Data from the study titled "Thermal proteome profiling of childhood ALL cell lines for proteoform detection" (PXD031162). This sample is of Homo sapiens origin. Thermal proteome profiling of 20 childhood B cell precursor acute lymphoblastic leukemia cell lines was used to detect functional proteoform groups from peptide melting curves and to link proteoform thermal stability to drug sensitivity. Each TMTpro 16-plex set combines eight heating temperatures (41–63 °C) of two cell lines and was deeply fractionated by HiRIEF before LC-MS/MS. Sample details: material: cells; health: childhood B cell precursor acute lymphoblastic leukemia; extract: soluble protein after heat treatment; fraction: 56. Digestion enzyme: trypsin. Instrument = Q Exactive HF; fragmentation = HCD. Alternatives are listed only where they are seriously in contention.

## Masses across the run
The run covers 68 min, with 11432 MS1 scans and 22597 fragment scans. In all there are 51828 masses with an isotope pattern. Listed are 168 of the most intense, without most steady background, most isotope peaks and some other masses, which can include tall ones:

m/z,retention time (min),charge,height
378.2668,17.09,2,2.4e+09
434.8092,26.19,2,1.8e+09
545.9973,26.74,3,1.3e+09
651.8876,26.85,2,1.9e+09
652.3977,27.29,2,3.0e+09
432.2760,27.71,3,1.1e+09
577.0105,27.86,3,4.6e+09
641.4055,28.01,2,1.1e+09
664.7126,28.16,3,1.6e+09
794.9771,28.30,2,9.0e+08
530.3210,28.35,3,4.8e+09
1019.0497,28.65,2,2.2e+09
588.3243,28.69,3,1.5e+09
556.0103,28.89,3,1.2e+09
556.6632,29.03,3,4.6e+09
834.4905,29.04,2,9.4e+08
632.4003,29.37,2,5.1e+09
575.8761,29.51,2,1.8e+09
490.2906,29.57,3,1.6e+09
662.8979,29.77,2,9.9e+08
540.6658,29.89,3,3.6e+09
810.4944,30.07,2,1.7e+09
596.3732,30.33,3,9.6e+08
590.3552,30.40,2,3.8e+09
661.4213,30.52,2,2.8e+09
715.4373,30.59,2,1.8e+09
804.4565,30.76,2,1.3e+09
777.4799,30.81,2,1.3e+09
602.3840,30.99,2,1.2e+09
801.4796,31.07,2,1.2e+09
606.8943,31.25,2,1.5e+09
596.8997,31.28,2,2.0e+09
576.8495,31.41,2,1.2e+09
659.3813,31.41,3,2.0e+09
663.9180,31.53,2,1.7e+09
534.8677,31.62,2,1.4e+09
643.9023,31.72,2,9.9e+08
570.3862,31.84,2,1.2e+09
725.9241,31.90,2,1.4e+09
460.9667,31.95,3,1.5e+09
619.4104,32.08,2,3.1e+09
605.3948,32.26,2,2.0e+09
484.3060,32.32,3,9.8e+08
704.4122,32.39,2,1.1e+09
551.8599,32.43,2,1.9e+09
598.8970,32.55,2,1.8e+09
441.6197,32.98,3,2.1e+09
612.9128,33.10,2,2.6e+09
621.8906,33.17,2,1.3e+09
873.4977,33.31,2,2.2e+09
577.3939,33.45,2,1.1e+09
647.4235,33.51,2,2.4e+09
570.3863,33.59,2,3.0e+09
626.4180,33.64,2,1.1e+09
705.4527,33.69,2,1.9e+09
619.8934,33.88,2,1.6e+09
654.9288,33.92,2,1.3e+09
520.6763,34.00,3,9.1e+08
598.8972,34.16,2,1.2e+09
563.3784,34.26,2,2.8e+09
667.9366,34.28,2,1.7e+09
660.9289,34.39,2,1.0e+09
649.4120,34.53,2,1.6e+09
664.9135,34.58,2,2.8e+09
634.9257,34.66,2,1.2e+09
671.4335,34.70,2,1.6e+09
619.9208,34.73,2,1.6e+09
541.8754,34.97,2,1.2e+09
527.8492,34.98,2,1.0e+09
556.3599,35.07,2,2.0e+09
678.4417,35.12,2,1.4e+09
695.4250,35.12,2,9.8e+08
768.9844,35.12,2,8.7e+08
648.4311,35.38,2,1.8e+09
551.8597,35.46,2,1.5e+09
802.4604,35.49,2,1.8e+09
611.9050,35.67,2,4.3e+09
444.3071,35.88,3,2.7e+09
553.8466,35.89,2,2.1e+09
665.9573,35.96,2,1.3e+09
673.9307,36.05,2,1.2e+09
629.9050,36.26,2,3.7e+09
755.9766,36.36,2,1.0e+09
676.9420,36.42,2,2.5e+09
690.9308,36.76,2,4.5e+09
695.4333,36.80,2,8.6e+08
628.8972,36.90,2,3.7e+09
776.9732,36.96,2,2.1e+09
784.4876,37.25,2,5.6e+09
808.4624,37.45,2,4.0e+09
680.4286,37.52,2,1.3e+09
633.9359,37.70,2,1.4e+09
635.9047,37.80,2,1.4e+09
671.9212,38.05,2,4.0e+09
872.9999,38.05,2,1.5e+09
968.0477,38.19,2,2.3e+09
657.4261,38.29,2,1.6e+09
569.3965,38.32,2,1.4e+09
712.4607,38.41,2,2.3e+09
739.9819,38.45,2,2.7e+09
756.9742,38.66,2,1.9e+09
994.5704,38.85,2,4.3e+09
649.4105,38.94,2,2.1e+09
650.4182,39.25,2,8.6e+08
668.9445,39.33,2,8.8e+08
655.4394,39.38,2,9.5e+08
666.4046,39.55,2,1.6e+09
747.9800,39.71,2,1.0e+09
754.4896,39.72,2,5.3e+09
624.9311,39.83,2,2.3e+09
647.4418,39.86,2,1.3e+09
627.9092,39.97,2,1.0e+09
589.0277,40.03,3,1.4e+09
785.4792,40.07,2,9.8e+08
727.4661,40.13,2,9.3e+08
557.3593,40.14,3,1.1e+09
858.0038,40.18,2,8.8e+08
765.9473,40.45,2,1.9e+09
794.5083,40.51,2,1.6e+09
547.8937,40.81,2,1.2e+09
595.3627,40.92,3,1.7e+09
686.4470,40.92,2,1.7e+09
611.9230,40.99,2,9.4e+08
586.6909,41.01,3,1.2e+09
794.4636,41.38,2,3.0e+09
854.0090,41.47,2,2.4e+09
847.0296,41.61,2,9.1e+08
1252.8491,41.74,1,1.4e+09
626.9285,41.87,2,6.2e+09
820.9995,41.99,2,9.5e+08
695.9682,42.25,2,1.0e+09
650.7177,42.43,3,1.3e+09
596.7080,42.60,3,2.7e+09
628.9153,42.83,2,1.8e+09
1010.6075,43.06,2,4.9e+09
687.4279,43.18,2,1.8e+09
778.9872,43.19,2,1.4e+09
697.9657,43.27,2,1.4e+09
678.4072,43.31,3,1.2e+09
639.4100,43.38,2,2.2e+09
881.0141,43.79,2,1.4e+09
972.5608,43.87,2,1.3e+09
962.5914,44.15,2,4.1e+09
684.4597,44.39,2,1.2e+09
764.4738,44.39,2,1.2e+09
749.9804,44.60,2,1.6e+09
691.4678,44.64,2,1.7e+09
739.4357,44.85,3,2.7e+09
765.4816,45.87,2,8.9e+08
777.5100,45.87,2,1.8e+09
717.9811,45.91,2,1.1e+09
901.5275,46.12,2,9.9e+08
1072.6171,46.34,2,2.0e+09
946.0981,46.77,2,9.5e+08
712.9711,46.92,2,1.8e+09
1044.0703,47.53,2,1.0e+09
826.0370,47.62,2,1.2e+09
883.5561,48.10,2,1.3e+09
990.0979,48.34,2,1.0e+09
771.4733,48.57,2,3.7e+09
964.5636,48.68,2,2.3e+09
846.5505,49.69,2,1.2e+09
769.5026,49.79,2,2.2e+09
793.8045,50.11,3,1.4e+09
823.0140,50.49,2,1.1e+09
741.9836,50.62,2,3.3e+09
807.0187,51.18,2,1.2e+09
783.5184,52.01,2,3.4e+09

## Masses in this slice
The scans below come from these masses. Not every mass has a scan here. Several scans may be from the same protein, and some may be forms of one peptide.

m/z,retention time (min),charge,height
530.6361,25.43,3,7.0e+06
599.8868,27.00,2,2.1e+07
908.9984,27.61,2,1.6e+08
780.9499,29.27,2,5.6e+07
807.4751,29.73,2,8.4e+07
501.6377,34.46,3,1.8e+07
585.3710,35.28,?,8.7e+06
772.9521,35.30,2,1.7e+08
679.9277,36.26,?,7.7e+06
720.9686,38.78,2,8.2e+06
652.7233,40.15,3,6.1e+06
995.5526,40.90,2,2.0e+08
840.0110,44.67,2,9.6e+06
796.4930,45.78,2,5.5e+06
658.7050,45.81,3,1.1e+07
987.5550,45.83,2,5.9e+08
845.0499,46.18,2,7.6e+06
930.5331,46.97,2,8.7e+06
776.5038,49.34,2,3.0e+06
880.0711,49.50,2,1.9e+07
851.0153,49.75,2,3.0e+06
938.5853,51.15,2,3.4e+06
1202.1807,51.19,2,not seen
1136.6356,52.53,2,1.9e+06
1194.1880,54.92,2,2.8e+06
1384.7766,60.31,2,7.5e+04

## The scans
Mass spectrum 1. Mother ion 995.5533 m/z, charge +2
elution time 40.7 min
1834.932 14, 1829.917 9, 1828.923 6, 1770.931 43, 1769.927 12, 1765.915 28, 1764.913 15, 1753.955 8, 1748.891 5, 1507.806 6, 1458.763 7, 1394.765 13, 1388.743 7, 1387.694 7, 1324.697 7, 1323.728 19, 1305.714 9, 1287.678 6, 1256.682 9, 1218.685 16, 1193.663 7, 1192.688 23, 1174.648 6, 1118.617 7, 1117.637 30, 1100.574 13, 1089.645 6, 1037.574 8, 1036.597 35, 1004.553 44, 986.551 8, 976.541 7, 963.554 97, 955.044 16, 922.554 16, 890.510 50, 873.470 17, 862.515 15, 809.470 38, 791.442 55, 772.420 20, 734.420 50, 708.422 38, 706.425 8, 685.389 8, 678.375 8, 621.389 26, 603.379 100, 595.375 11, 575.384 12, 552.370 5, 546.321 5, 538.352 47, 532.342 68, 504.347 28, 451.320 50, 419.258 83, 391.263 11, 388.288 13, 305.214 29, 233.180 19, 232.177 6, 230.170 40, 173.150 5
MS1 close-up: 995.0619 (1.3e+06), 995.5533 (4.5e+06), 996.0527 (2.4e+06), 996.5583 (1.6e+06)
Fragment assignments: 305.214 [cleaved tag]; 391.263 [a1]; 419.258 [b1]; 451.320 [y1]; 504.347 [a2]; 532.342 [b2]; 538.352 [y2]; 575.384 [a3]; 603.379 [b3]; 621.389 [y3-CH4SO]; 685.389 [y3]; 706.425 [a4]; 708.422 [y4-CH4SO]; 734.420 [b4]; 772.420 [y4]; 791.442 [b5]; 809.470 [y5-CH4SO]; 862.515 [a6]; 873.470 [y5]; 890.510 [b6]; 922.554 [y6-CH4SO]; 963.554 [parent-CH4SO(2+)]; 986.551 [y6]; 1004.553 [b7]; 1036.597 [y7-CH4SO]; 1089.645 [a8]; 1117.637 [b8]; 1192.688 [y9-CH4SO]; 1218.685 [b9]; 1256.682 [y9]; 1305.714 [b10]; 1323.728 [y10-CH4SO]; 1394.765 [y11-CH4SO]; 1458.763 [y11]
Possible sequences:
#1 [TMTpro]-NLAMGVNLTSM[Oxidation]SK[TMTpro] | 99%
From: Proliferating cell nuclear antigen (PCNA, P12004)

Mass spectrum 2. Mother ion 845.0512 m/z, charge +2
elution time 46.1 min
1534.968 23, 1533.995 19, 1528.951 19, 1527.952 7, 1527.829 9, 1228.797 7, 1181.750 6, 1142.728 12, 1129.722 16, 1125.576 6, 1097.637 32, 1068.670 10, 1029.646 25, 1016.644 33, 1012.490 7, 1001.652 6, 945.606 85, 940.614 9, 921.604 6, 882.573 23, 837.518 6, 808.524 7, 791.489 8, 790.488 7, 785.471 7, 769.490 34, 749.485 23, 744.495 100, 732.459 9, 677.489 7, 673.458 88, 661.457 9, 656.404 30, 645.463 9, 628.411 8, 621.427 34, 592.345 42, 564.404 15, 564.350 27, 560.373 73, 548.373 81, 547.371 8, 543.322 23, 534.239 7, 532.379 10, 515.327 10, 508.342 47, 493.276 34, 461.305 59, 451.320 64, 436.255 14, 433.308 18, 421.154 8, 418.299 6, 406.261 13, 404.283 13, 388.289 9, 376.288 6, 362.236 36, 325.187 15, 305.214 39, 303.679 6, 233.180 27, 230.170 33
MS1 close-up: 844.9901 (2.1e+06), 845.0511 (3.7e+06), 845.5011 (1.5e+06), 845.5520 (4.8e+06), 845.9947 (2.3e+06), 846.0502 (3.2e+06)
Fragment assignments: 305.214 [cleaved tag]; 325.187 [internal PVQ]; 362.236 [b1]; 433.308 [a2]; 451.320 [y1]; 461.305 [b2]; 508.342 [y2]; 532.379 [a3]; 560.373 [b3]; 621.427 [y3]; 645.463 [a4]; 673.458 [b4]; 732.459 [y4-NH3]; 744.495 [b5]; 749.485 [y4]; 940.614 [b7]; 945.606 [y6]; 1016.644 [y7]; 1068.670 [b8]; 1129.722 [y8]; 1181.750 [b9]; 1228.797 [y9]
Possible sequences:
#1 [TMTpro]-GVVLAPVQLGK[TMTpro] | 99%
From: Cytoplasmic dynein 1 heavy chain 1 (DYNC1H1, Q14204)

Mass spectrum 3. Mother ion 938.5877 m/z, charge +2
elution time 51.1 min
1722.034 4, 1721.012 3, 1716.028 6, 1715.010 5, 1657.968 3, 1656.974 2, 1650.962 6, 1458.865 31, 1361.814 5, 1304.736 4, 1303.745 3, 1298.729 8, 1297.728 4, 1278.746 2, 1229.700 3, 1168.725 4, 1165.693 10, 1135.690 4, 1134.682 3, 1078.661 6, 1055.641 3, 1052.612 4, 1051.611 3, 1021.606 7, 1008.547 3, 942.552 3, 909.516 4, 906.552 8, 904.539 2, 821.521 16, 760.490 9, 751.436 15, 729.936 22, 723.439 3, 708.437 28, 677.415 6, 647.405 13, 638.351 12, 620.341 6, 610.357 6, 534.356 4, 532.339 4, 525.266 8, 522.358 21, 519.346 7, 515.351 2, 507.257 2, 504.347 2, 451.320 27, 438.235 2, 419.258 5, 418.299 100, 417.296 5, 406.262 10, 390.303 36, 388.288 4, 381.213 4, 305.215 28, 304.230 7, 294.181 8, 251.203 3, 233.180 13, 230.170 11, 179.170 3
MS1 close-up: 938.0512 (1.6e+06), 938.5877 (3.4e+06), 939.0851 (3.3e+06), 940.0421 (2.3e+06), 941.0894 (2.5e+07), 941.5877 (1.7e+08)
Fragment assignments: 294.181 [internal PPV]; 305.215 [cleaved tag]; 381.213 [internal PPVS]; 390.303 [a1]; 418.299 [b1]; 438.235 [internal PPVSG]; 451.320 [y1]; 504.347 [y2-H2O]; 515.351 [b2]; 522.358 [y2]; 525.266 [internal PPVSGS]; 708.437 [y3]; 729.936 [y11(2+)]; 821.521 [y4]; 942.552 [b7]; 1055.641 [b8]; 1078.661 [y7]; 1165.693 [y8]; 1168.725 [b9]; 1361.814 [y10]; 1458.865 [y11]
Possible sequences:
#1 [TMTpro]-LPPVSGSIIWAK[TMTpro] | 90%
From: Cytoplasmic dynein 1 heavy chain 1 (DYNC1H1, Q14204)

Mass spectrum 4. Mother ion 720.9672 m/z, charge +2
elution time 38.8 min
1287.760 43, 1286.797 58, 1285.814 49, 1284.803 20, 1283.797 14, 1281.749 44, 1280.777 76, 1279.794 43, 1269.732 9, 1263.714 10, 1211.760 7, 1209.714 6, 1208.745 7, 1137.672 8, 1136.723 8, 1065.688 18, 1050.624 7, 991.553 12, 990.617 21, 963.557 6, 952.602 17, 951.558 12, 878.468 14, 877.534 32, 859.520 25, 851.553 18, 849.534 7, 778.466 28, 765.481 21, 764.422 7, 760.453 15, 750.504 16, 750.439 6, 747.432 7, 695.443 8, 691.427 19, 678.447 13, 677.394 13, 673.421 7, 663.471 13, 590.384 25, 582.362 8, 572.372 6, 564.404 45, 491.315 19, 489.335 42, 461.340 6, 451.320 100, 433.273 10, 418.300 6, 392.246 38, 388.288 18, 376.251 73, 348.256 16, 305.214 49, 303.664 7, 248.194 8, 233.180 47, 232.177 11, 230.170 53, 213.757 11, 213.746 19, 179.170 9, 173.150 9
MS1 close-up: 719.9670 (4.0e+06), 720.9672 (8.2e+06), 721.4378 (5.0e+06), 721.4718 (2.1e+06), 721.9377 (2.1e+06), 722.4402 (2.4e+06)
Fragment assignments: 305.214 [cleaved tag]; 348.256 [a1]; 376.251 [b1]; 451.320 [y1]; 461.340 [a2]; 489.335 [b2]; 564.404 [y2]; 572.372 [b3-H2O]; 590.384 [b3]; 663.471 [y3]; 673.421 [b4-H2O]; 691.427 [b4]; 750.504 [y4]; 760.453 [b5-H2O]; 778.466 [b5]; 849.534 [a6]; 851.553 [y5]; 859.520 [b6-H2O]; 877.534 [b6]; 952.602 [y6]; 990.617 [b7]; 1065.688 [y7]
Possible sequences:
#1 [TMTpro]-ALTTSVLK[TMTpro] | 99%
From: CD81 antigen (CD81, P60033)

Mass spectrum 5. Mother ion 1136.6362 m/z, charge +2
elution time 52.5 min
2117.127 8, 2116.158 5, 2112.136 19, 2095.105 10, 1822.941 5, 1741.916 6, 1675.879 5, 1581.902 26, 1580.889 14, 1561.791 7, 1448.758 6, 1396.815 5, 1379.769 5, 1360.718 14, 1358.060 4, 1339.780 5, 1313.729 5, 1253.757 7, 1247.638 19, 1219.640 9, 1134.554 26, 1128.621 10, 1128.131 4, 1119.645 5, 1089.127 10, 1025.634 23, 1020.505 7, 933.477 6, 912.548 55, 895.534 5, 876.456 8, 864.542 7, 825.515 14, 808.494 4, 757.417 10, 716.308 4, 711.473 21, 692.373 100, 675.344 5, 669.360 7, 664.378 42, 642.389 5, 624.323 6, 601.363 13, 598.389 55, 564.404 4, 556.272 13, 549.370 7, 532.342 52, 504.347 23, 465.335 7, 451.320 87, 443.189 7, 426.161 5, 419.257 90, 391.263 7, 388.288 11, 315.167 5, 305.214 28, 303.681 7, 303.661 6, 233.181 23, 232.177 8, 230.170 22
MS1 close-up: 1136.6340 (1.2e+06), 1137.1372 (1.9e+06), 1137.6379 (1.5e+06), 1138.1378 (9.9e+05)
Fragment assignments: 305.214 [cleaved tag]; 315.167 [internal SNI]; 391.263 [a1]; 419.257 [b1]; 443.189 [internal PSGSN]; 451.320 [y1]; 504.347 [a2]; 532.342 [b2]; 556.272 [internal PSGSNI]; 598.389 [y2]; 664.378 [a3]; 675.344 [b3-NH3]; 692.373 [b3]; 711.473 [y3]; 808.494 [y4-NH3]; 825.515 [y4]; 876.456 [b5]; 912.548 [y5]; 933.477 [b6]; 1020.505 [b7]; 1025.634 [y6]; 1128.131 [parent-NH3(2+)]; 1134.554 [b8]; 1219.640 [a9]; 1247.638 [b9]; 1339.780 [y9]; 1360.718 [b10]; 1396.815 [y10]; 1561.791 [b12]; 1580.889 [y12]; 1581.902 [y12 13C]
Possible sequences:
#1 [TMTpro]-NLC[Carbamidomethyl]PSGSNIISNLFK[TMTpro] | 99%
From: CD81 antigen (CD81, P60033)

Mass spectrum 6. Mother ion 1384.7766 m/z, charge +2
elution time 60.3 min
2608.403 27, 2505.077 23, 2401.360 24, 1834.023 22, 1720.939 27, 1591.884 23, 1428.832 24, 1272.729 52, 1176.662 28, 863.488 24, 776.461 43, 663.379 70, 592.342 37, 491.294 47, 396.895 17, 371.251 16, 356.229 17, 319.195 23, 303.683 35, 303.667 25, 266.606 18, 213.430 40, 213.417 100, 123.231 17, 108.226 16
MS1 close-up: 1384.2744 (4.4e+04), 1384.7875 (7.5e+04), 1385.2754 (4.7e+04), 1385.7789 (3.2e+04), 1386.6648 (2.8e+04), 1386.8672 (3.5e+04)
Fragment assignments: 491.294 [b1]; 592.342 [b2]; 663.379 [b3]; 776.461 [b4]; 863.488 [b5]; 1176.662 [b8]; 1272.729 [y12]; 1428.832 [y14]; 1591.884 [y15]; 1720.939 [y16]; 1834.023 [y17]
Possible sequences:
#1 [TMTpro]-WTAISALEYGVPVTLIGEAVFAR selected as M+1 | 90%
From: 6-phosphogluconate dehydrogenase, decarboxylating (PGD, P52209)

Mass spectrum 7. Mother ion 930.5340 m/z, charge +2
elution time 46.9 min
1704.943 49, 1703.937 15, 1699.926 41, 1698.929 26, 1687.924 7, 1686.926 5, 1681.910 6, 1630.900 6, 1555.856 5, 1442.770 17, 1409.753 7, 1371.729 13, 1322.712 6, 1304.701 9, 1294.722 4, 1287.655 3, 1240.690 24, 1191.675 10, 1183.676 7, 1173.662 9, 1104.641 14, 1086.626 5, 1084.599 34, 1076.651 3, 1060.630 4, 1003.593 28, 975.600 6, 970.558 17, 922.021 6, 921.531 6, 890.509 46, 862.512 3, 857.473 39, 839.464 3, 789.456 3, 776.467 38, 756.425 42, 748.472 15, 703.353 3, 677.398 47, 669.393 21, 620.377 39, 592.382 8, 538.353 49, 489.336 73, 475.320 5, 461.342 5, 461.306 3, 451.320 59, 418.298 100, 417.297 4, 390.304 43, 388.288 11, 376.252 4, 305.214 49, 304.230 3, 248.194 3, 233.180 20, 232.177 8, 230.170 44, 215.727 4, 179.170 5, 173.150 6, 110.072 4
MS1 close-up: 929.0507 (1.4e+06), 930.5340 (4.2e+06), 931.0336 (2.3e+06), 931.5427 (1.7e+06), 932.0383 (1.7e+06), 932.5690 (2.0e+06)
Fragment assignments: 305.214 [cleaved tag]; 390.304 [a1]; 418.298 [b1]; 451.320 [y1]; 461.342 [a2]; 489.336 [b2]; 538.353 [y2]; 592.382 [a3]; 620.377 [b3]; 669.393 [y3]; 677.398 [b4]; 748.472 [a5]; 756.425 [y4]; 776.467 [b5]; 839.464 [y5-H2O]; 857.473 [y5]; 862.512 [a6]; 890.509 [b6]; 921.531 [parent-H2O(2+)]; 922.021 [parent-NH3(2+)]; 970.558 [y6]; 975.600 [a7]; 1003.593 [b7]; 1076.651 [a8]; 1084.599 [y7]; 1086.626 [b8-H2O]; 1104.641 [b8]; 1173.662 [b9-H2O]; 1183.676 [y8]; 1191.675 [b9]; 1240.690 [y9]; 1294.722 [a10]; 1304.701 [b10-H2O]; 1322.712 [b10]; 1371.729 [y10]; 1409.753 [b11]; 1442.770 [y11]
Possible sequences:
#1 [TMTpro]-LAMGVNLTSMSK[TMTpro] | 99%
From: Proliferating cell nuclear antigen (PCNA, P12004)

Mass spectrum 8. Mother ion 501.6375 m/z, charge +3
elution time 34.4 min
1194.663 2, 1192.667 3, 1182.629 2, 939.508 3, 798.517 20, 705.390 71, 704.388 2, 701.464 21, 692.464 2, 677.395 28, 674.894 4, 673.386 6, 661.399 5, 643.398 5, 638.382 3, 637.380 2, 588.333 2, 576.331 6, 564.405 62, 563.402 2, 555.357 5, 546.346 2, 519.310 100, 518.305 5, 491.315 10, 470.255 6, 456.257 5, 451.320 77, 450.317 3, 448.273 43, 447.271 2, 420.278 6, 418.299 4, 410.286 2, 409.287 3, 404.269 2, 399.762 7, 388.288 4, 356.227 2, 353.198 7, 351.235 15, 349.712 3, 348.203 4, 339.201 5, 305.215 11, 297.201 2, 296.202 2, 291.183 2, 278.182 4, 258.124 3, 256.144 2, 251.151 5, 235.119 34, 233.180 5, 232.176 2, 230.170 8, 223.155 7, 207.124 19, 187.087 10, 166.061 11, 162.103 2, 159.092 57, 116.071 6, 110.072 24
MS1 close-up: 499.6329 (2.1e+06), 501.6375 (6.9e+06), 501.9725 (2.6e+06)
Fragment assignments: 110.072 [imm H]; 159.092 [imm W]; 207.124 [internal PH-CO]; 223.155 [internal HI-CO]; 235.119 [internal PH]; 251.151 [internal HI]; 258.124 [internal AW]; 305.215 [cleaved tag]; 348.203 [internal PHI]; 351.235 [y3(2+)]; 399.762 [y4(2+)]; 420.278 [a1]; 448.273 [b1]; 451.320 [y1]; 470.255 [b5(2+)]; 491.315 [a2]; 519.310 [b2]; 564.405 [y2]; 677.395 [a3]; 701.464 [y3]; 705.390 [b3]; 798.517 [y4]; 939.508 [b5]
Possible sequences:
#1 [TMTpro]-E[Methyl]AWPHIK[TMTpro] | 90%
From: 6-phosphogluconate dehydrogenase, decarboxylating (PGD, P52209)

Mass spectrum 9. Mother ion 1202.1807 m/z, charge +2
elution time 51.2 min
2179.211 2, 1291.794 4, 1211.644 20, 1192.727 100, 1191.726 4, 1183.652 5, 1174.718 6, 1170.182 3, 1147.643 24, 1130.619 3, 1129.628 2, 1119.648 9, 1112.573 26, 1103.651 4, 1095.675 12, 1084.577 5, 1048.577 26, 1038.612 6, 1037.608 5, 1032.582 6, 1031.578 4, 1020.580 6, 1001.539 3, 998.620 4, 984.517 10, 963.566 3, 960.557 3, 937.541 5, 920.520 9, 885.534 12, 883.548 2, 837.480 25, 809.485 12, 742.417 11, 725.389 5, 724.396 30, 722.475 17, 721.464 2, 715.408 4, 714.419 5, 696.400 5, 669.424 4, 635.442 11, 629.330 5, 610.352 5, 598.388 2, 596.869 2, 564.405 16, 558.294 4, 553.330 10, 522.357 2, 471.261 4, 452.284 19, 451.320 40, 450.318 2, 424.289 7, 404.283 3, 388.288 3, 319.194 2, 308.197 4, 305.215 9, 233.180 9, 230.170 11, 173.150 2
Fragment assignments: 305.215 [cleaved tag]; 308.197 [internal PPL]; 424.289 [a1]; 451.320 [y1]; 452.284 [b1]; 471.261 [internal PPLY]; 553.330 [b2]; 558.294 [internal PPLYS]; 564.405 [y2]; 596.869 [y8(2+)]; 610.352 [b3]; 629.330 [internal PPLYSA]; 635.442 [y3]; 696.400 [a4]; 722.475 [y4]; 724.396 [b4]; 809.485 [a5]; 837.480 [b5]; 885.534 [y5]; 920.520 [b6-CH4SO]; 984.517 [b6]; 998.620 [y6]; 1048.577 [b7-CH4SO]; 1084.577 [a7]; 1095.675 [y7]; 1112.573 [b7]; 1147.643 [b8-CH4SO]; 1170.182 [parent-CH4SO(2+)]; 1174.718 [y8-H2O]; 1183.652 [a8]; 1192.727 [y8]; 1211.644 [b8]; 1291.794 [y9]
Possible sequences:
#1 [TMTpro]-FTGNIM[Oxidation]QVPPLYSALK[TMTpro] | 99%
From: Pseudouridylate synthase TRUB1 (TRUB1, Q8WWH5)

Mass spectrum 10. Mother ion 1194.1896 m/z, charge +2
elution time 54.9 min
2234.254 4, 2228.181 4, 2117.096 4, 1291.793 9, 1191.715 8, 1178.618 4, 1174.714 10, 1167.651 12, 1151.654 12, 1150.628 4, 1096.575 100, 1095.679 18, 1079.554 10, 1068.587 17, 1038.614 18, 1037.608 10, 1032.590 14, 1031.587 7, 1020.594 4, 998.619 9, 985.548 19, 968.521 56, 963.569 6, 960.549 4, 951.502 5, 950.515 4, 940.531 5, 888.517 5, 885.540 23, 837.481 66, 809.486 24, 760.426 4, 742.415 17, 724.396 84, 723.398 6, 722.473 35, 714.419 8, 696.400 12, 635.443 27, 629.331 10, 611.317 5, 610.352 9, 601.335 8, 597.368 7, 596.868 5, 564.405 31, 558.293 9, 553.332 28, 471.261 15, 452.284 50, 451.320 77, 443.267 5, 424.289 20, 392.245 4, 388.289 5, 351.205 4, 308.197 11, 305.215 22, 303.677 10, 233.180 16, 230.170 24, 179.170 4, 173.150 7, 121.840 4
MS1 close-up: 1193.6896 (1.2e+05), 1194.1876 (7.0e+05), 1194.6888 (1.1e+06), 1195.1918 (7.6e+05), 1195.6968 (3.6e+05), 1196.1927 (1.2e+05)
Relative to scan 9, the neutral mass is about 15.98 Da lighter. Recurring here: scan 9's y2, y3, y4, y5, y6, y7, y8(2+) and y9. Shifted by that mass: scan 9's b6 to 968.521, b7 to 1096.575.
Fragment assignments: 305.215 [cleaved tag]; 308.197 [internal PPL]; 424.289 [a1]; 451.320 [y1]; 452.284 [b1]; 471.261 [internal PPLY]; 553.332 [b2]; 558.293 [internal PPLYS]; 564.405 [y2]; 596.868 [y8(2+)]; 597.368 [y8(2+) 13C]; 610.352 [b3]; 629.331 [internal PPLYSA]; 635.443 [y3]; 696.400 [a4]; 722.473 [y4]; 724.396 [b4]; 809.486 [a5]; 837.481 [b5]; 885.540 [y5]; 940.531 [a6]; 950.515 [b6-H2O]; 951.502 [b6-NH3]; 968.521 [b6]; 998.619 [y6]; 1068.587 [a7]; 1079.554 [b7-NH3]; 1095.679 [y7]; 1096.575 [b7]; 1174.714 [y8-H2O]; 1178.618 [b8-NH3]; 1291.793 [y9]
Possible sequences:
#1 [TMTpro]-FTGNIMQVPPLYSALK[TMTpro] | 99%
From: Pseudouridylate synthase TRUB1 (TRUB1, Q8WWH5)

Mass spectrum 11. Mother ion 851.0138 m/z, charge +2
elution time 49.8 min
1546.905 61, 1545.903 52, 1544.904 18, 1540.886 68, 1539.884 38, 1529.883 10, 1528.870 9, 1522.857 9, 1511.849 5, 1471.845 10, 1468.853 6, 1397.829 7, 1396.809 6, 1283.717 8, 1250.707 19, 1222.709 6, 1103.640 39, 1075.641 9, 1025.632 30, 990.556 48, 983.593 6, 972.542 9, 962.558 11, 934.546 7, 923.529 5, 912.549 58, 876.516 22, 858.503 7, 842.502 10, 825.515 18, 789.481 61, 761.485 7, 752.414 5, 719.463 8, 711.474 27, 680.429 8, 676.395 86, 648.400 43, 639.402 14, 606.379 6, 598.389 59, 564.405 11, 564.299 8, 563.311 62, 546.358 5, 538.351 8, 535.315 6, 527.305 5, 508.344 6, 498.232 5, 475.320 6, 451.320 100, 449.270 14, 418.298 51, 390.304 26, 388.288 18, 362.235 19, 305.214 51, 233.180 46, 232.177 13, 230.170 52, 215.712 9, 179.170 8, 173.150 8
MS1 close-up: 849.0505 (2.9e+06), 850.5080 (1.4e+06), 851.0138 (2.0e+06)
Relative to scan 5, the neutral mass is about 571.24 Da lighter. Recurring here: that scan's y1, y2, y3, y4, y5 and y6. Shifted by that mass: that scan's b6 to 362.235 (b1 here), b7 to 449.270 (b2 here), b8 to 563.311 (b3 here), b9 to 676.395 (b4 here), b10 to 789.481 (b5 here).
Fragment assignments: 305.214 [cleaved tag]; 362.235 [b1]; 449.270 [b2]; 451.320 [y1]; 535.315 [a3]; 563.311 [b3]; 598.389 [y2]; 648.400 [a4]; 676.395 [b4]; 711.474 [y3]; 761.485 [a5]; 789.481 [b5]; 825.515 [y4]; 842.502 [parent-NH3(2+)]; 858.503 [b6-H2O]; 876.516 [b6]; 912.549 [y5]; 962.558 [a7]; 972.542 [b7-H2O]; 990.556 [b7]; 1025.632 [y6]; 1075.641 [a8]; 1103.640 [b8]; 1222.709 [a9]; 1250.707 [b9]
Possible sequences:
#1 [TMTpro]-GSNIISNLFK[TMTpro] | 99%
From: CD81 antigen (CD81, P60033)

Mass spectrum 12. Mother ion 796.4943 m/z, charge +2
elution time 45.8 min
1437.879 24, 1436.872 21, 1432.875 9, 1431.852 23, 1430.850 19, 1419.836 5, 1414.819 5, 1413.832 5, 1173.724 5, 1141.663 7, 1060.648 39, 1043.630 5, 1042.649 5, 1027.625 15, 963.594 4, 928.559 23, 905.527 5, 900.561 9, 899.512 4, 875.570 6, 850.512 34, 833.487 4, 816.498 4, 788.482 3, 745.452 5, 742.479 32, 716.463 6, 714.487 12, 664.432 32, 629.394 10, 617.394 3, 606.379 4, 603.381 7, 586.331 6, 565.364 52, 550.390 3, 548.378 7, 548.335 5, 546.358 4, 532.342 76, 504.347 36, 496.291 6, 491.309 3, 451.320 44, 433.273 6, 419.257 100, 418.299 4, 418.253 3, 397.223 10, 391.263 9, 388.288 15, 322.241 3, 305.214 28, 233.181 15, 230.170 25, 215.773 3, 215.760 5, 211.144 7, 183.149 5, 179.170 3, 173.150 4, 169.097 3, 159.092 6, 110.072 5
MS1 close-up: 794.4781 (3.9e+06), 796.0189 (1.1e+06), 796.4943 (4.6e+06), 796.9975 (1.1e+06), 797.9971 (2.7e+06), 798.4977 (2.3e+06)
Fragment assignments: 159.092 [imm W]; 183.149 [internal LP-CO]; 211.144 [internal LP]; 305.214 [cleaved tag]; 391.263 [a1]; 397.223 [internal PIW]; 419.257 [b1]; 451.320 [y1]; 496.291 [internal PIWV]; 504.347 [a2]; 532.342 [b2]; 548.335 [y2-NH3]; 565.364 [y2]; 629.394 [b3]; 664.432 [y3]; 714.487 [a4]; 742.479 [b4]; 833.487 [y4-NH3]; 850.512 [y4]; 900.561 [a5]; 928.559 [b5]; 963.594 [y5]; 1027.625 [b6]; 1043.630 [y6-NH3]; 1060.648 [y6]; 1141.663 [b7]; 1173.724 [y7]
Possible sequences:
#1 [TMTpro]-NLPIWVNK[TMTpro] | 99%
From: Cytoplasmic dynein 1 heavy chain 1 (DYNC1H1, Q14204)

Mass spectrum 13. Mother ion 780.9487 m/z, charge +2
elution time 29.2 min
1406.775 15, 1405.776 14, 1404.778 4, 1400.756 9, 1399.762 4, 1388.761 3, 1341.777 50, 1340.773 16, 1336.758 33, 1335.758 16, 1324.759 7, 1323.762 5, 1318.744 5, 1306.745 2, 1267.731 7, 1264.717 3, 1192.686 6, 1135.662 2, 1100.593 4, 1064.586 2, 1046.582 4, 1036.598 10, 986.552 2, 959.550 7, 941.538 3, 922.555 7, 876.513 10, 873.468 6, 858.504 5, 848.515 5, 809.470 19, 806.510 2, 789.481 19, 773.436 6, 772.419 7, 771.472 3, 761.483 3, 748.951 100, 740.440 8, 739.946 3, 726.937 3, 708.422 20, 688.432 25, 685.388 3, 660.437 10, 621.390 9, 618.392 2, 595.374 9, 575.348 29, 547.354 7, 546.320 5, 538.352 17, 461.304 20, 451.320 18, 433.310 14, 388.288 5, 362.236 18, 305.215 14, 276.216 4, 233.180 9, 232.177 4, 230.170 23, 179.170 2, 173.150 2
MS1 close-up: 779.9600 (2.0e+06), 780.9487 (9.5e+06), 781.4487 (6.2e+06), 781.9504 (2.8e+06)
Relative to scan 1, the neutral mass is about 429.21 Da lighter. The peaks in common include scan 1's y1, y2, y3, y4, y5 and y6. Shifted by that mass: scan 1's b5 to 362.236 (b1 here), b6 to 461.304 (b2 here), b7 to 575.348 (b3 here), b8 to 688.432 (b4 here), b9 to 789.481 (b5 here).
Fragment assignments: 305.215 [cleaved tag]; 362.236 [b1]; 433.310 [a2]; 451.320 [y1]; 461.304 [b2]; 538.352 [y2]; 547.354 [a3]; 575.348 [b3]; 621.390 [y3-CH4SO]; 660.437 [a4]; 685.388 [y3]; 688.432 [b4]; 708.422 [y4-CH4SO]; 748.951 [parent-CH4SO(2+)]; 761.483 [a5]; 771.472 [b5-H2O]; 772.419 [y4]; 789.481 [b5]; 809.470 [y5-CH4SO]; 848.515 [a6]; 858.504 [b6-H2O]; 873.468 [y5]; 876.513 [b6]; 922.555 [y6-CH4SO]; 959.550 [b7-CH4SO]; 986.552 [y6]; 1036.598 [y7-CH4SO]; 1046.582 [b8-CH4SO]; 1100.593 [y7]; 1135.662 [y8-CH4SO]
Possible sequences:
#1 [TMTpro]-GVNLTSM[Oxidation]SK[TMTpro] | 99%
From: Proliferating cell nuclear antigen (PCNA, P12004)

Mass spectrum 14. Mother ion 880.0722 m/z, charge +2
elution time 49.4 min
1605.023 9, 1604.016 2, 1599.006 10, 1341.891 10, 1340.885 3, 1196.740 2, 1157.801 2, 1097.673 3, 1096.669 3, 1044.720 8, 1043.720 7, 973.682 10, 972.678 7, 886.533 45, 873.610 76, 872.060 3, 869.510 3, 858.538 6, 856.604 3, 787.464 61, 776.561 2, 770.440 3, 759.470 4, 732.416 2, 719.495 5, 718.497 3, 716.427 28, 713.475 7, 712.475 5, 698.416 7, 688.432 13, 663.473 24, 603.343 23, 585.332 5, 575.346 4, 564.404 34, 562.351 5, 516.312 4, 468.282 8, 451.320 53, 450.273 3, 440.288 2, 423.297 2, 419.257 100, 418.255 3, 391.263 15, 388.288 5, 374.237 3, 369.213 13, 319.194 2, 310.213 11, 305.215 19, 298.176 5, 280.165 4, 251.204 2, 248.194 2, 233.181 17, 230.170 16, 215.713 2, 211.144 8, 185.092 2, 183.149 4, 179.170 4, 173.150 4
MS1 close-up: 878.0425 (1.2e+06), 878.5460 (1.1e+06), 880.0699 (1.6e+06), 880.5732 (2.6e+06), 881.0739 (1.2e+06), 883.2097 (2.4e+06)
Fragment assignments: 183.149 [internal PI-CO]; 185.092 [internal PS]; 211.144 [internal PI]; 280.165 [internal PSI-H2O]; 298.176 [internal PSI]; 305.215 [cleaved tag]; 310.213 [internal VPI]; 369.213 [internal PSIA]; 391.263 [a1]; 419.257 [b1]; 423.297 [internal PIVL]; 451.320 [y1]; 468.282 [internal PSIAV]; 516.312 [b2]; 564.404 [y2]; 575.346 [a3]; 585.332 [b3-H2O]; 603.343 [b3]; 663.473 [y3]; 688.432 [a4]; 698.416 [b4-H2O]; 716.427 [b4]; 759.470 [a5]; 770.440 [b5-NH3]; 776.561 [y4]; 787.464 [b5]; 858.538 [a6]; 869.510 [b6-NH3]; 873.610 [y5]; 886.533 [b6]; 972.678 [y6]; 1043.720 [y7]; 1044.720 [y7 13C]; 1096.669 [b8]; 1097.673 [b8 13C]; 1340.885 [y10]
Possible sequences:
#1 [TMTpro]-NPSIAVPIVLK[TMTpro] | 99%
From: Paired amphipathic helix protein Sin3a (SIN3A, Q96ST3)

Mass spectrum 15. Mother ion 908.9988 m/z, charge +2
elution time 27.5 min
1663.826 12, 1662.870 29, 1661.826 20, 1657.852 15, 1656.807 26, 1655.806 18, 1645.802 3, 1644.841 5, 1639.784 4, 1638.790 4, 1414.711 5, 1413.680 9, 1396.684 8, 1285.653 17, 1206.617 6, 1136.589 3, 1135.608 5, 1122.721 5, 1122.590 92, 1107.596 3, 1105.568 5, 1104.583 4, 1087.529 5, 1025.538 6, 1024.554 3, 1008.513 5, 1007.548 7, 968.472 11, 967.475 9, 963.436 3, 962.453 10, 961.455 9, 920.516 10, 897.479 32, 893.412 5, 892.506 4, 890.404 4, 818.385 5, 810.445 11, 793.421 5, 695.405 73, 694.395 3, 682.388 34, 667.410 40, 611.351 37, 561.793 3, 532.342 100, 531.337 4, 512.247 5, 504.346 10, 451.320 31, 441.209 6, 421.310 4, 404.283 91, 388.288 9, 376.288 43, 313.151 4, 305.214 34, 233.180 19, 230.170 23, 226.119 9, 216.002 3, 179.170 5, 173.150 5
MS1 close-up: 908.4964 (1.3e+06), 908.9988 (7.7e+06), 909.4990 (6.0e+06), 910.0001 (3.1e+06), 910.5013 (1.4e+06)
Fragment assignments: 226.119 [internal PQ]; 305.214 [cleaved tag]; 313.151 [internal PQS]; 376.288 [a1]; 404.283 [b1]; 441.209 [internal PQSQ]; 451.320 [y1]; 504.346 [a2]; 512.247 [internal PQSQA]; 532.342 [b2]; 561.793 [y7(2+)]; 611.351 [y2]; 667.410 [a3]; 682.388 [y3]; 695.405 [b3]; 793.421 [y4-NH3]; 810.445 [y4]; 897.479 [y5]; 920.516 [b5]; 1007.548 [b6]; 1008.513 [y6-NH3]; 1025.538 [y6]; 1104.583 [y7-H2O]; 1105.568 [y7-NH3]; 1122.590 [y7]; 1135.608 [b7]; 1285.653 [y8]; 1396.684 [y9-NH3]
Possible sequences:
#1 [TMTpro]-VQYPQSQAC[Carbamidomethyl]K[TMTpro] | 99%
From: Cytoplasmic dynein 1 heavy chain 1 (DYNC1H1, Q14204)

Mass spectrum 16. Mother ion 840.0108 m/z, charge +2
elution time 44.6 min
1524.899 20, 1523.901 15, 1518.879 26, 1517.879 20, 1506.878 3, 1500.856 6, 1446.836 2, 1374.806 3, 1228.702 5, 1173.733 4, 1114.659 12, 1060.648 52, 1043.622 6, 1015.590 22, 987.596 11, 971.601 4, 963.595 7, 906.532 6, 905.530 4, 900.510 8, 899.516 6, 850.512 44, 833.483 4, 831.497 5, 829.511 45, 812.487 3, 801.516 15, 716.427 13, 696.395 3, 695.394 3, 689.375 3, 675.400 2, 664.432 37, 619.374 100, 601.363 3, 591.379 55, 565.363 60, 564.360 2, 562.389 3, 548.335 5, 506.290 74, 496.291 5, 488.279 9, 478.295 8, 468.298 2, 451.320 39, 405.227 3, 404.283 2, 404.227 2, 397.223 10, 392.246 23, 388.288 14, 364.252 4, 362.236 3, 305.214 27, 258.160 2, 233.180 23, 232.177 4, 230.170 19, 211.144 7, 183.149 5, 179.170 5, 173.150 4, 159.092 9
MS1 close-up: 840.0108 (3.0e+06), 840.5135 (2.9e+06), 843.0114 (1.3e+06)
Relative to scan 12, the neutral mass is about 87.03 Da heavier. The peaks in common include scan 12's y1, y2, y3, y4, y5, y6 and y7. Shifted by that mass: scan 12's b1 to 506.290 (b2 here), b2 to 619.374 (b3 here), b3 to 716.427 (b4 here), b4 to 829.511 (b5 here), b5 to 1015.590 (b6 here).
Fragment assignments: 159.092 [imm W]; 183.149 [internal LP-CO]; 211.144 [internal LP]; 305.214 [cleaved tag]; 364.252 [a1]; 392.246 [b1]; 397.223 [internal PIW]; 451.320 [y1]; 478.295 [a2]; 488.279 [b2-H2O]; 496.291 [internal PIWV]; 506.290 [b2]; 548.335 [y2-NH3]; 565.363 [y2]; 591.379 [a3]; 601.363 [b3-H2O]; 619.374 [b3]; 664.432 [y3]; 716.427 [b4]; 801.516 [a5]; 812.487 [b5-NH3]; 829.511 [b5]; 831.497 [parent-NH3(2+)]; 833.483 [y4-NH3]; 850.512 [y4]; 963.595 [y5]; 987.596 [a6]; 1015.590 [b6]; 1043.622 [y6-NH3]; 1060.648 [y6]; 1114.659 [b7]; 1173.733 [y7]; 1228.702 [b8]
Possible sequences:
#1 [TMTpro]-SNLPIWVNK[TMTpro] | 99%
From: Cytoplasmic dynein 1 heavy chain 1 (DYNC1H1, Q14204)

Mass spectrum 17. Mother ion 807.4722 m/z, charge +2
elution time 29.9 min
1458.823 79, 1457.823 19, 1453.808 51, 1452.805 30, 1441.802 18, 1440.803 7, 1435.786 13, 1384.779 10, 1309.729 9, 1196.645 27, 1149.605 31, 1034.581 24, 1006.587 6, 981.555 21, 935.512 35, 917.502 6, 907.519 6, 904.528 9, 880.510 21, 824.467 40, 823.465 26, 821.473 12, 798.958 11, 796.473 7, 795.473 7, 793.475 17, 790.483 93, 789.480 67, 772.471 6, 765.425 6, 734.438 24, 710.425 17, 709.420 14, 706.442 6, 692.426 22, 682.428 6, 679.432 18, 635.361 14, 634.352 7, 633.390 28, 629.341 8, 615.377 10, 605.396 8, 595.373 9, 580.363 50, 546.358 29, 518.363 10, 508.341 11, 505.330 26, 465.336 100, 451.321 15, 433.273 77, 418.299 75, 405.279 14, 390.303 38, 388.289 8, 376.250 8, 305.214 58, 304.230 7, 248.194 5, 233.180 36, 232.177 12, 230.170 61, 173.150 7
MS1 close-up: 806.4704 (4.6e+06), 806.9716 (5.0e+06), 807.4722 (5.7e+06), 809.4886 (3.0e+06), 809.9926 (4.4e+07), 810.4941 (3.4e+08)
Fragment assignments: nothing assigned
Possible sequences: no confident match

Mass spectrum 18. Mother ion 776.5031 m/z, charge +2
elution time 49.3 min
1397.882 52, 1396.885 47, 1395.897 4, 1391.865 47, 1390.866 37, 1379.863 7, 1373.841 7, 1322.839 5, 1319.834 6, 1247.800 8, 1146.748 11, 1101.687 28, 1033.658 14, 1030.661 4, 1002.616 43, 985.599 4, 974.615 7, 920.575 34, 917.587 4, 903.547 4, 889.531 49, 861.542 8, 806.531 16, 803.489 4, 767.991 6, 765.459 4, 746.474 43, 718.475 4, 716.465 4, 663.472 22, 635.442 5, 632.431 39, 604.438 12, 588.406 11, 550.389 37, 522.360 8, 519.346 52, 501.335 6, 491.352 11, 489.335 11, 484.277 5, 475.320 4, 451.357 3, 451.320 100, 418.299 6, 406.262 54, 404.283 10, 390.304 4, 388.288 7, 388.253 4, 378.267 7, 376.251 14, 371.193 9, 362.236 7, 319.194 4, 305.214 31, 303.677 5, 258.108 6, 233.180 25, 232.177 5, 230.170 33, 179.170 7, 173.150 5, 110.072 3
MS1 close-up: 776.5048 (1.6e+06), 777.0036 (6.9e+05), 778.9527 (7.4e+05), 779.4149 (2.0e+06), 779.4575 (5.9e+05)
Fragment assignments: 258.108 [internal NE[Methyl]]; 305.214 [cleaved tag]; 371.193 [internal INE[Methyl]]; 378.267 [a1]; 406.262 [b1]; 451.320 [y1]; 484.277 [internal LINE[Methyl]]; 491.352 [a2]; 501.335 [b2-H2O]; 519.346 [b2]; 550.389 [y2]; 604.438 [a3]; 632.431 [b3]; 663.472 [y3]; 718.475 [a4]; 746.474 [b4]; 767.991 [parent-NH3(2+)]; 806.531 [y4]; 861.542 [a5]; 889.531 [b5]; 903.547 [y5-NH3]; 920.575 [y5]; 974.615 [a6]; 1002.616 [b6]; 1033.658 [y6]; 1101.687 [b7]; 1146.748 [y7]
Possible sequences:
#1 [TMTpro]-TLINE[Methyl]LVK[TMTpro] | 90%
From: Cytoplasmic dynein 1 heavy chain 1 (DYNC1H1, Q14204)

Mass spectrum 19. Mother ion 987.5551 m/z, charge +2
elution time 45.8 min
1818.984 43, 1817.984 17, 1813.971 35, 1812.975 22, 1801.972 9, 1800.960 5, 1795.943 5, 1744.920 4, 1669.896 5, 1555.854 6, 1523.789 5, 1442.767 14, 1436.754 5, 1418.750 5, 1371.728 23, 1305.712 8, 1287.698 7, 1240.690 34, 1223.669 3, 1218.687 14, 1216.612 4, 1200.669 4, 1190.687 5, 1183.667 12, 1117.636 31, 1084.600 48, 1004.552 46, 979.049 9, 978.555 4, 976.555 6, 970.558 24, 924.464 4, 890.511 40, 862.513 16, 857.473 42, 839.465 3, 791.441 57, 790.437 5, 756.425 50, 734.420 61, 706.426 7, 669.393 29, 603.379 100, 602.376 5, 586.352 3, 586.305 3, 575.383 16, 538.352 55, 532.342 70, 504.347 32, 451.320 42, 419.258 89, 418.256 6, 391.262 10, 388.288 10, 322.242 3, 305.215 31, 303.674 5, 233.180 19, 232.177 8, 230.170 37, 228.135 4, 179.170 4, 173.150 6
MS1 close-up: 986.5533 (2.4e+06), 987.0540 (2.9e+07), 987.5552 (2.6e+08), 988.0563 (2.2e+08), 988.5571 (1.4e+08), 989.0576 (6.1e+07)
Compared with scan 1, the neutral mass is about 16.00 Da lighter. Shared peaks include that scan's b5, b6, b7, b8, b9, b10, y1 and y2. Moved by the same mass: scan 1's y3 to 669.393, y4 to 756.425, y5 to 857.473, y6 to 970.558, y9 to 1240.690.
Fragment assignments: 228.135 [internal NL]; 305.215 [cleaved tag]; 391.262 [a1]; 419.258 [b1]; 451.320 [y1]; 504.347 [a2]; 532.342 [b2]; 538.352 [y2]; 575.383 [a3]; 586.352 [b3-NH3]; 603.379 [b3]; 669.393 [y3]; 706.426 [a4]; 734.420 [b4]; 756.425 [y4]; 791.441 [b5]; 839.465 [y5-H2O]; 857.473 [y5]; 862.513 [a6]; 890.511 [b6]; 970.558 [y6]; 976.555 [a7]; 978.555 [parent-H2O(2+)]; 979.049 [parent-NH3(2+)]; 1004.552 [b7]; 1084.600 [y7]; 1117.636 [b8]; 1183.667 [y8]; 1190.687 [a9]; 1200.669 [b9-H2O]; 1218.687 [b9]; 1223.669 [y9-NH3]; 1240.690 [y9]; 1287.698 [b10-H2O]; 1305.712 [b10]; 1371.728 [y10]; 1418.750 [b11-H2O]; 1436.754 [b11]; 1442.767 [y11]; 1523.789 [b12]; 1555.854 [y12]
Possible sequences:
#1 [TMTpro]-NLAMGVNLTSMSK[TMTpro] | 99%
From: Proliferating cell nuclear antigen (PCNA, P12004)

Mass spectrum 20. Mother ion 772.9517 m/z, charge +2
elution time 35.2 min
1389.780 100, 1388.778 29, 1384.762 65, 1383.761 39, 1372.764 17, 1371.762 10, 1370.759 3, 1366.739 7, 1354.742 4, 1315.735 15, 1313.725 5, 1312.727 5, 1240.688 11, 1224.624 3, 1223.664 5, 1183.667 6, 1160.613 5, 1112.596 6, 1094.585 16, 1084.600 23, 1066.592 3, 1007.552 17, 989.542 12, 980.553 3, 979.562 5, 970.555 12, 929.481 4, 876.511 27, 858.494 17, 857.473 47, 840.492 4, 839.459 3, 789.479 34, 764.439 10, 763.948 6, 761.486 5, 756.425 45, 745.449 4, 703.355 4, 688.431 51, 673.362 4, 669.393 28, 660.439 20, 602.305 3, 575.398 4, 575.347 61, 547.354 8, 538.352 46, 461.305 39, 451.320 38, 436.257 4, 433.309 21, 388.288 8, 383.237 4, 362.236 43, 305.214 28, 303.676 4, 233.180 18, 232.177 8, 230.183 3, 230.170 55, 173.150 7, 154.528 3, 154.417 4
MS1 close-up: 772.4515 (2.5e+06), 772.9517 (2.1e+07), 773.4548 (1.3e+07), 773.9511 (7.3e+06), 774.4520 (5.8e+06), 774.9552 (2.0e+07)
Compared with scan 13, this peptide measures about 15.99 Da lighter. Recurring here: scan 13's b1, b2, b3, b4, b5, b6, y1 and y2. Shifted by that mass: scan 13's y3 to 669.393, y4 to 756.425, y5 to 857.473, y6 to 970.555, y7 to 1084.600.
Fragment assignments: 305.214 [cleaved tag]; 362.236 [b1]; 433.309 [a2]; 451.320 [y1]; 461.305 [b2]; 538.352 [y2]; 547.354 [a3]; 575.347 [b3]; 660.439 [a4]; 669.393 [y3]; 688.431 [b4]; 756.425 [y4]; 761.486 [a5]; 763.948 [parent-H2O(2+)]; 764.439 [parent-NH3(2+)]; 789.479 [b5]; 839.459 [y5-H2O]; 857.473 [y5]; 858.494 [b6-H2O]; 876.511 [b6]; 970.555 [y6]; 979.562 [a7]; 989.542 [b7-H2O]; 1007.552 [b7]; 1066.592 [y7-H2O]; 1084.600 [y7]; 1094.585 [b8]; 1183.667 [y8]
Possible sequences:
#1 [TMTpro]-GVNLTSMSK[TMTpro] | 99%
From: Proliferating cell nuclear antigen (PCNA, P12004)

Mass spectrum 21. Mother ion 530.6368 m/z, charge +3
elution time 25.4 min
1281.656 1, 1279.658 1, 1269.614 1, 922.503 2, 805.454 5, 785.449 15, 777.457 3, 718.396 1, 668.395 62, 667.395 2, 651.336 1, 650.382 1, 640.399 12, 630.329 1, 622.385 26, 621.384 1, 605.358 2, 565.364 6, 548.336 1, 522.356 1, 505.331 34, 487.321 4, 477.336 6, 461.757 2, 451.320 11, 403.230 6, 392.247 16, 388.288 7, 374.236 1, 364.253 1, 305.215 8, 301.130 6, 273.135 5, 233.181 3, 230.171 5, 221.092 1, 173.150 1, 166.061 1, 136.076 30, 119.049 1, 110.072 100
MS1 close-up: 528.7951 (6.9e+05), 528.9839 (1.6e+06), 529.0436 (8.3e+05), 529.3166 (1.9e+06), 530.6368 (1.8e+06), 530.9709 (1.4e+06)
Fragment assignments: 110.072 [imm H]; 136.076 [imm Y]; 221.092 [internal YG]; 273.135 [internal YH-CO]; 301.130 [internal YH]; 305.215 [cleaved tag]; 364.253 [a1]; 392.247 [b1]; 403.230 [b4(2+)]; 451.320 [y1]; 461.757 [y5(2+)]; 477.336 [a2]; 487.321 [b2-H2O]; 505.331 [b2]; 548.336 [y2-NH3]; 565.364 [y2]; 605.358 [y3-NH3]; 622.385 [y3]; 640.399 [a3]; 650.382 [b3-H2O]; 668.395 [b3]; 777.457 [a4]; 785.449 [y4]; 805.454 [b4]; 922.503 [y5]
Possible sequences:
#1 [TMTpro]-SIYHYGNK[TMTpro] | 99%
From: Lariat debranching enzyme (DBR1, Q9UK59)

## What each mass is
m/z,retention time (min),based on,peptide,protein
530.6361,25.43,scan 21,[TMTpro]-SIYHYGNK[TMTpro],DBR1
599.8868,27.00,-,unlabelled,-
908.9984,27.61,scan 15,[TMTpro]-VQYPQSQAC[Carbamidomethyl]K[TMTpro],DYNC1H1
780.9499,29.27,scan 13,[TMTpro]-GVNLTSM[Oxidation]SK[TMTpro],PCNA
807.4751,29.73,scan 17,unlabelled,-
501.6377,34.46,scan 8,[TMTpro]-E[Methyl]AWPHIK[TMTpro],PGD
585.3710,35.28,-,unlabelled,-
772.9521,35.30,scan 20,[TMTpro]-GVNLTSMSK[TMTpro],PCNA
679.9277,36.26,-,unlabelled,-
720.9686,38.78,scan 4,[TMTpro]-ALTTSVLK[TMTpro],CD81
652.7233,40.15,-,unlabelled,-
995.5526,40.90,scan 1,[TMTpro]-NLAMGVNLTSM[Oxidation]SK[TMTpro],PCNA
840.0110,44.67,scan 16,[TMTpro]-SNLPIWVNK[TMTpro],DYNC1H1
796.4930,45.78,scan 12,[TMTpro]-NLPIWVNK[TMTpro],DYNC1H1
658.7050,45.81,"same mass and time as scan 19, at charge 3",[TMTpro]-NLAMGVNLTSMSK[TMTpro],PCNA
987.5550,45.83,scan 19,[TMTpro]-NLAMGVNLTSMSK[TMTpro],PCNA
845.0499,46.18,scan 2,[TMTpro]-GVVLAPVQLGK[TMTpro],DYNC1H1
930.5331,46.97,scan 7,[TMTpro]-LAMGVNLTSMSK[TMTpro],PCNA
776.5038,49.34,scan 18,[TMTpro]-TLINE[Methyl]LVK[TMTpro],DYNC1H1
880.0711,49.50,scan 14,[TMTpro]-NPSIAVPIVLK[TMTpro],SIN3A
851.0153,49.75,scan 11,[TMTpro]-GSNIISNLFK[TMTpro],CD81
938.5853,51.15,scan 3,[TMTpro]-LPPVSGSIIWAK[TMTpro],DYNC1H1
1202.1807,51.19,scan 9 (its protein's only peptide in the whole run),[TMTpro]-FTGNIM[Oxidation]QVPPLYSALK[TMTpro],TRUB1 (rests on one peptide)
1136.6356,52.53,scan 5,[TMTpro]-NLC[Carbamidomethyl]PSGSNIISNLFK[TMTpro],CD81
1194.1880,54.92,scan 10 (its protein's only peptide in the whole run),[TMTpro]-FTGNIMQVPPLYSALK[TMTpro],TRUB1 (rests on one peptide)
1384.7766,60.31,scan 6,[TMTpro]-WTAISALEYGVPVTLIGEAVFAR selected as M+1,PGD

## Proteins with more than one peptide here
- Scans 1, 7, 13, 19 and 20: 3 peptides of Proliferating cell nuclear antigen (PCNA, P12004). These scans cover residues 65-77 of its 261 residues.
- Scans 2, 3, 12, 15, 16 and 18: 6 peptides of Cytoplasmic dynein 1 heavy chain 1 (DYNC1H1, Q14204). These scans cover residues 625-634, 641-652, 894-902, 2647-2657 and 4450-4457 of its 4646 residues.
- Scans 4, 5 and 11: 3 peptides of CD81 antigen (CD81, P60033). These scans cover residues 164-171 and 173-187 of its 236 residues.
- Scans 6 and 8: 2 peptides of 6-phosphogluconate dehydrogenase, decarboxylating (PGD, P52209). These scans cover residues 148-154 and 266-288 of its 483 residues.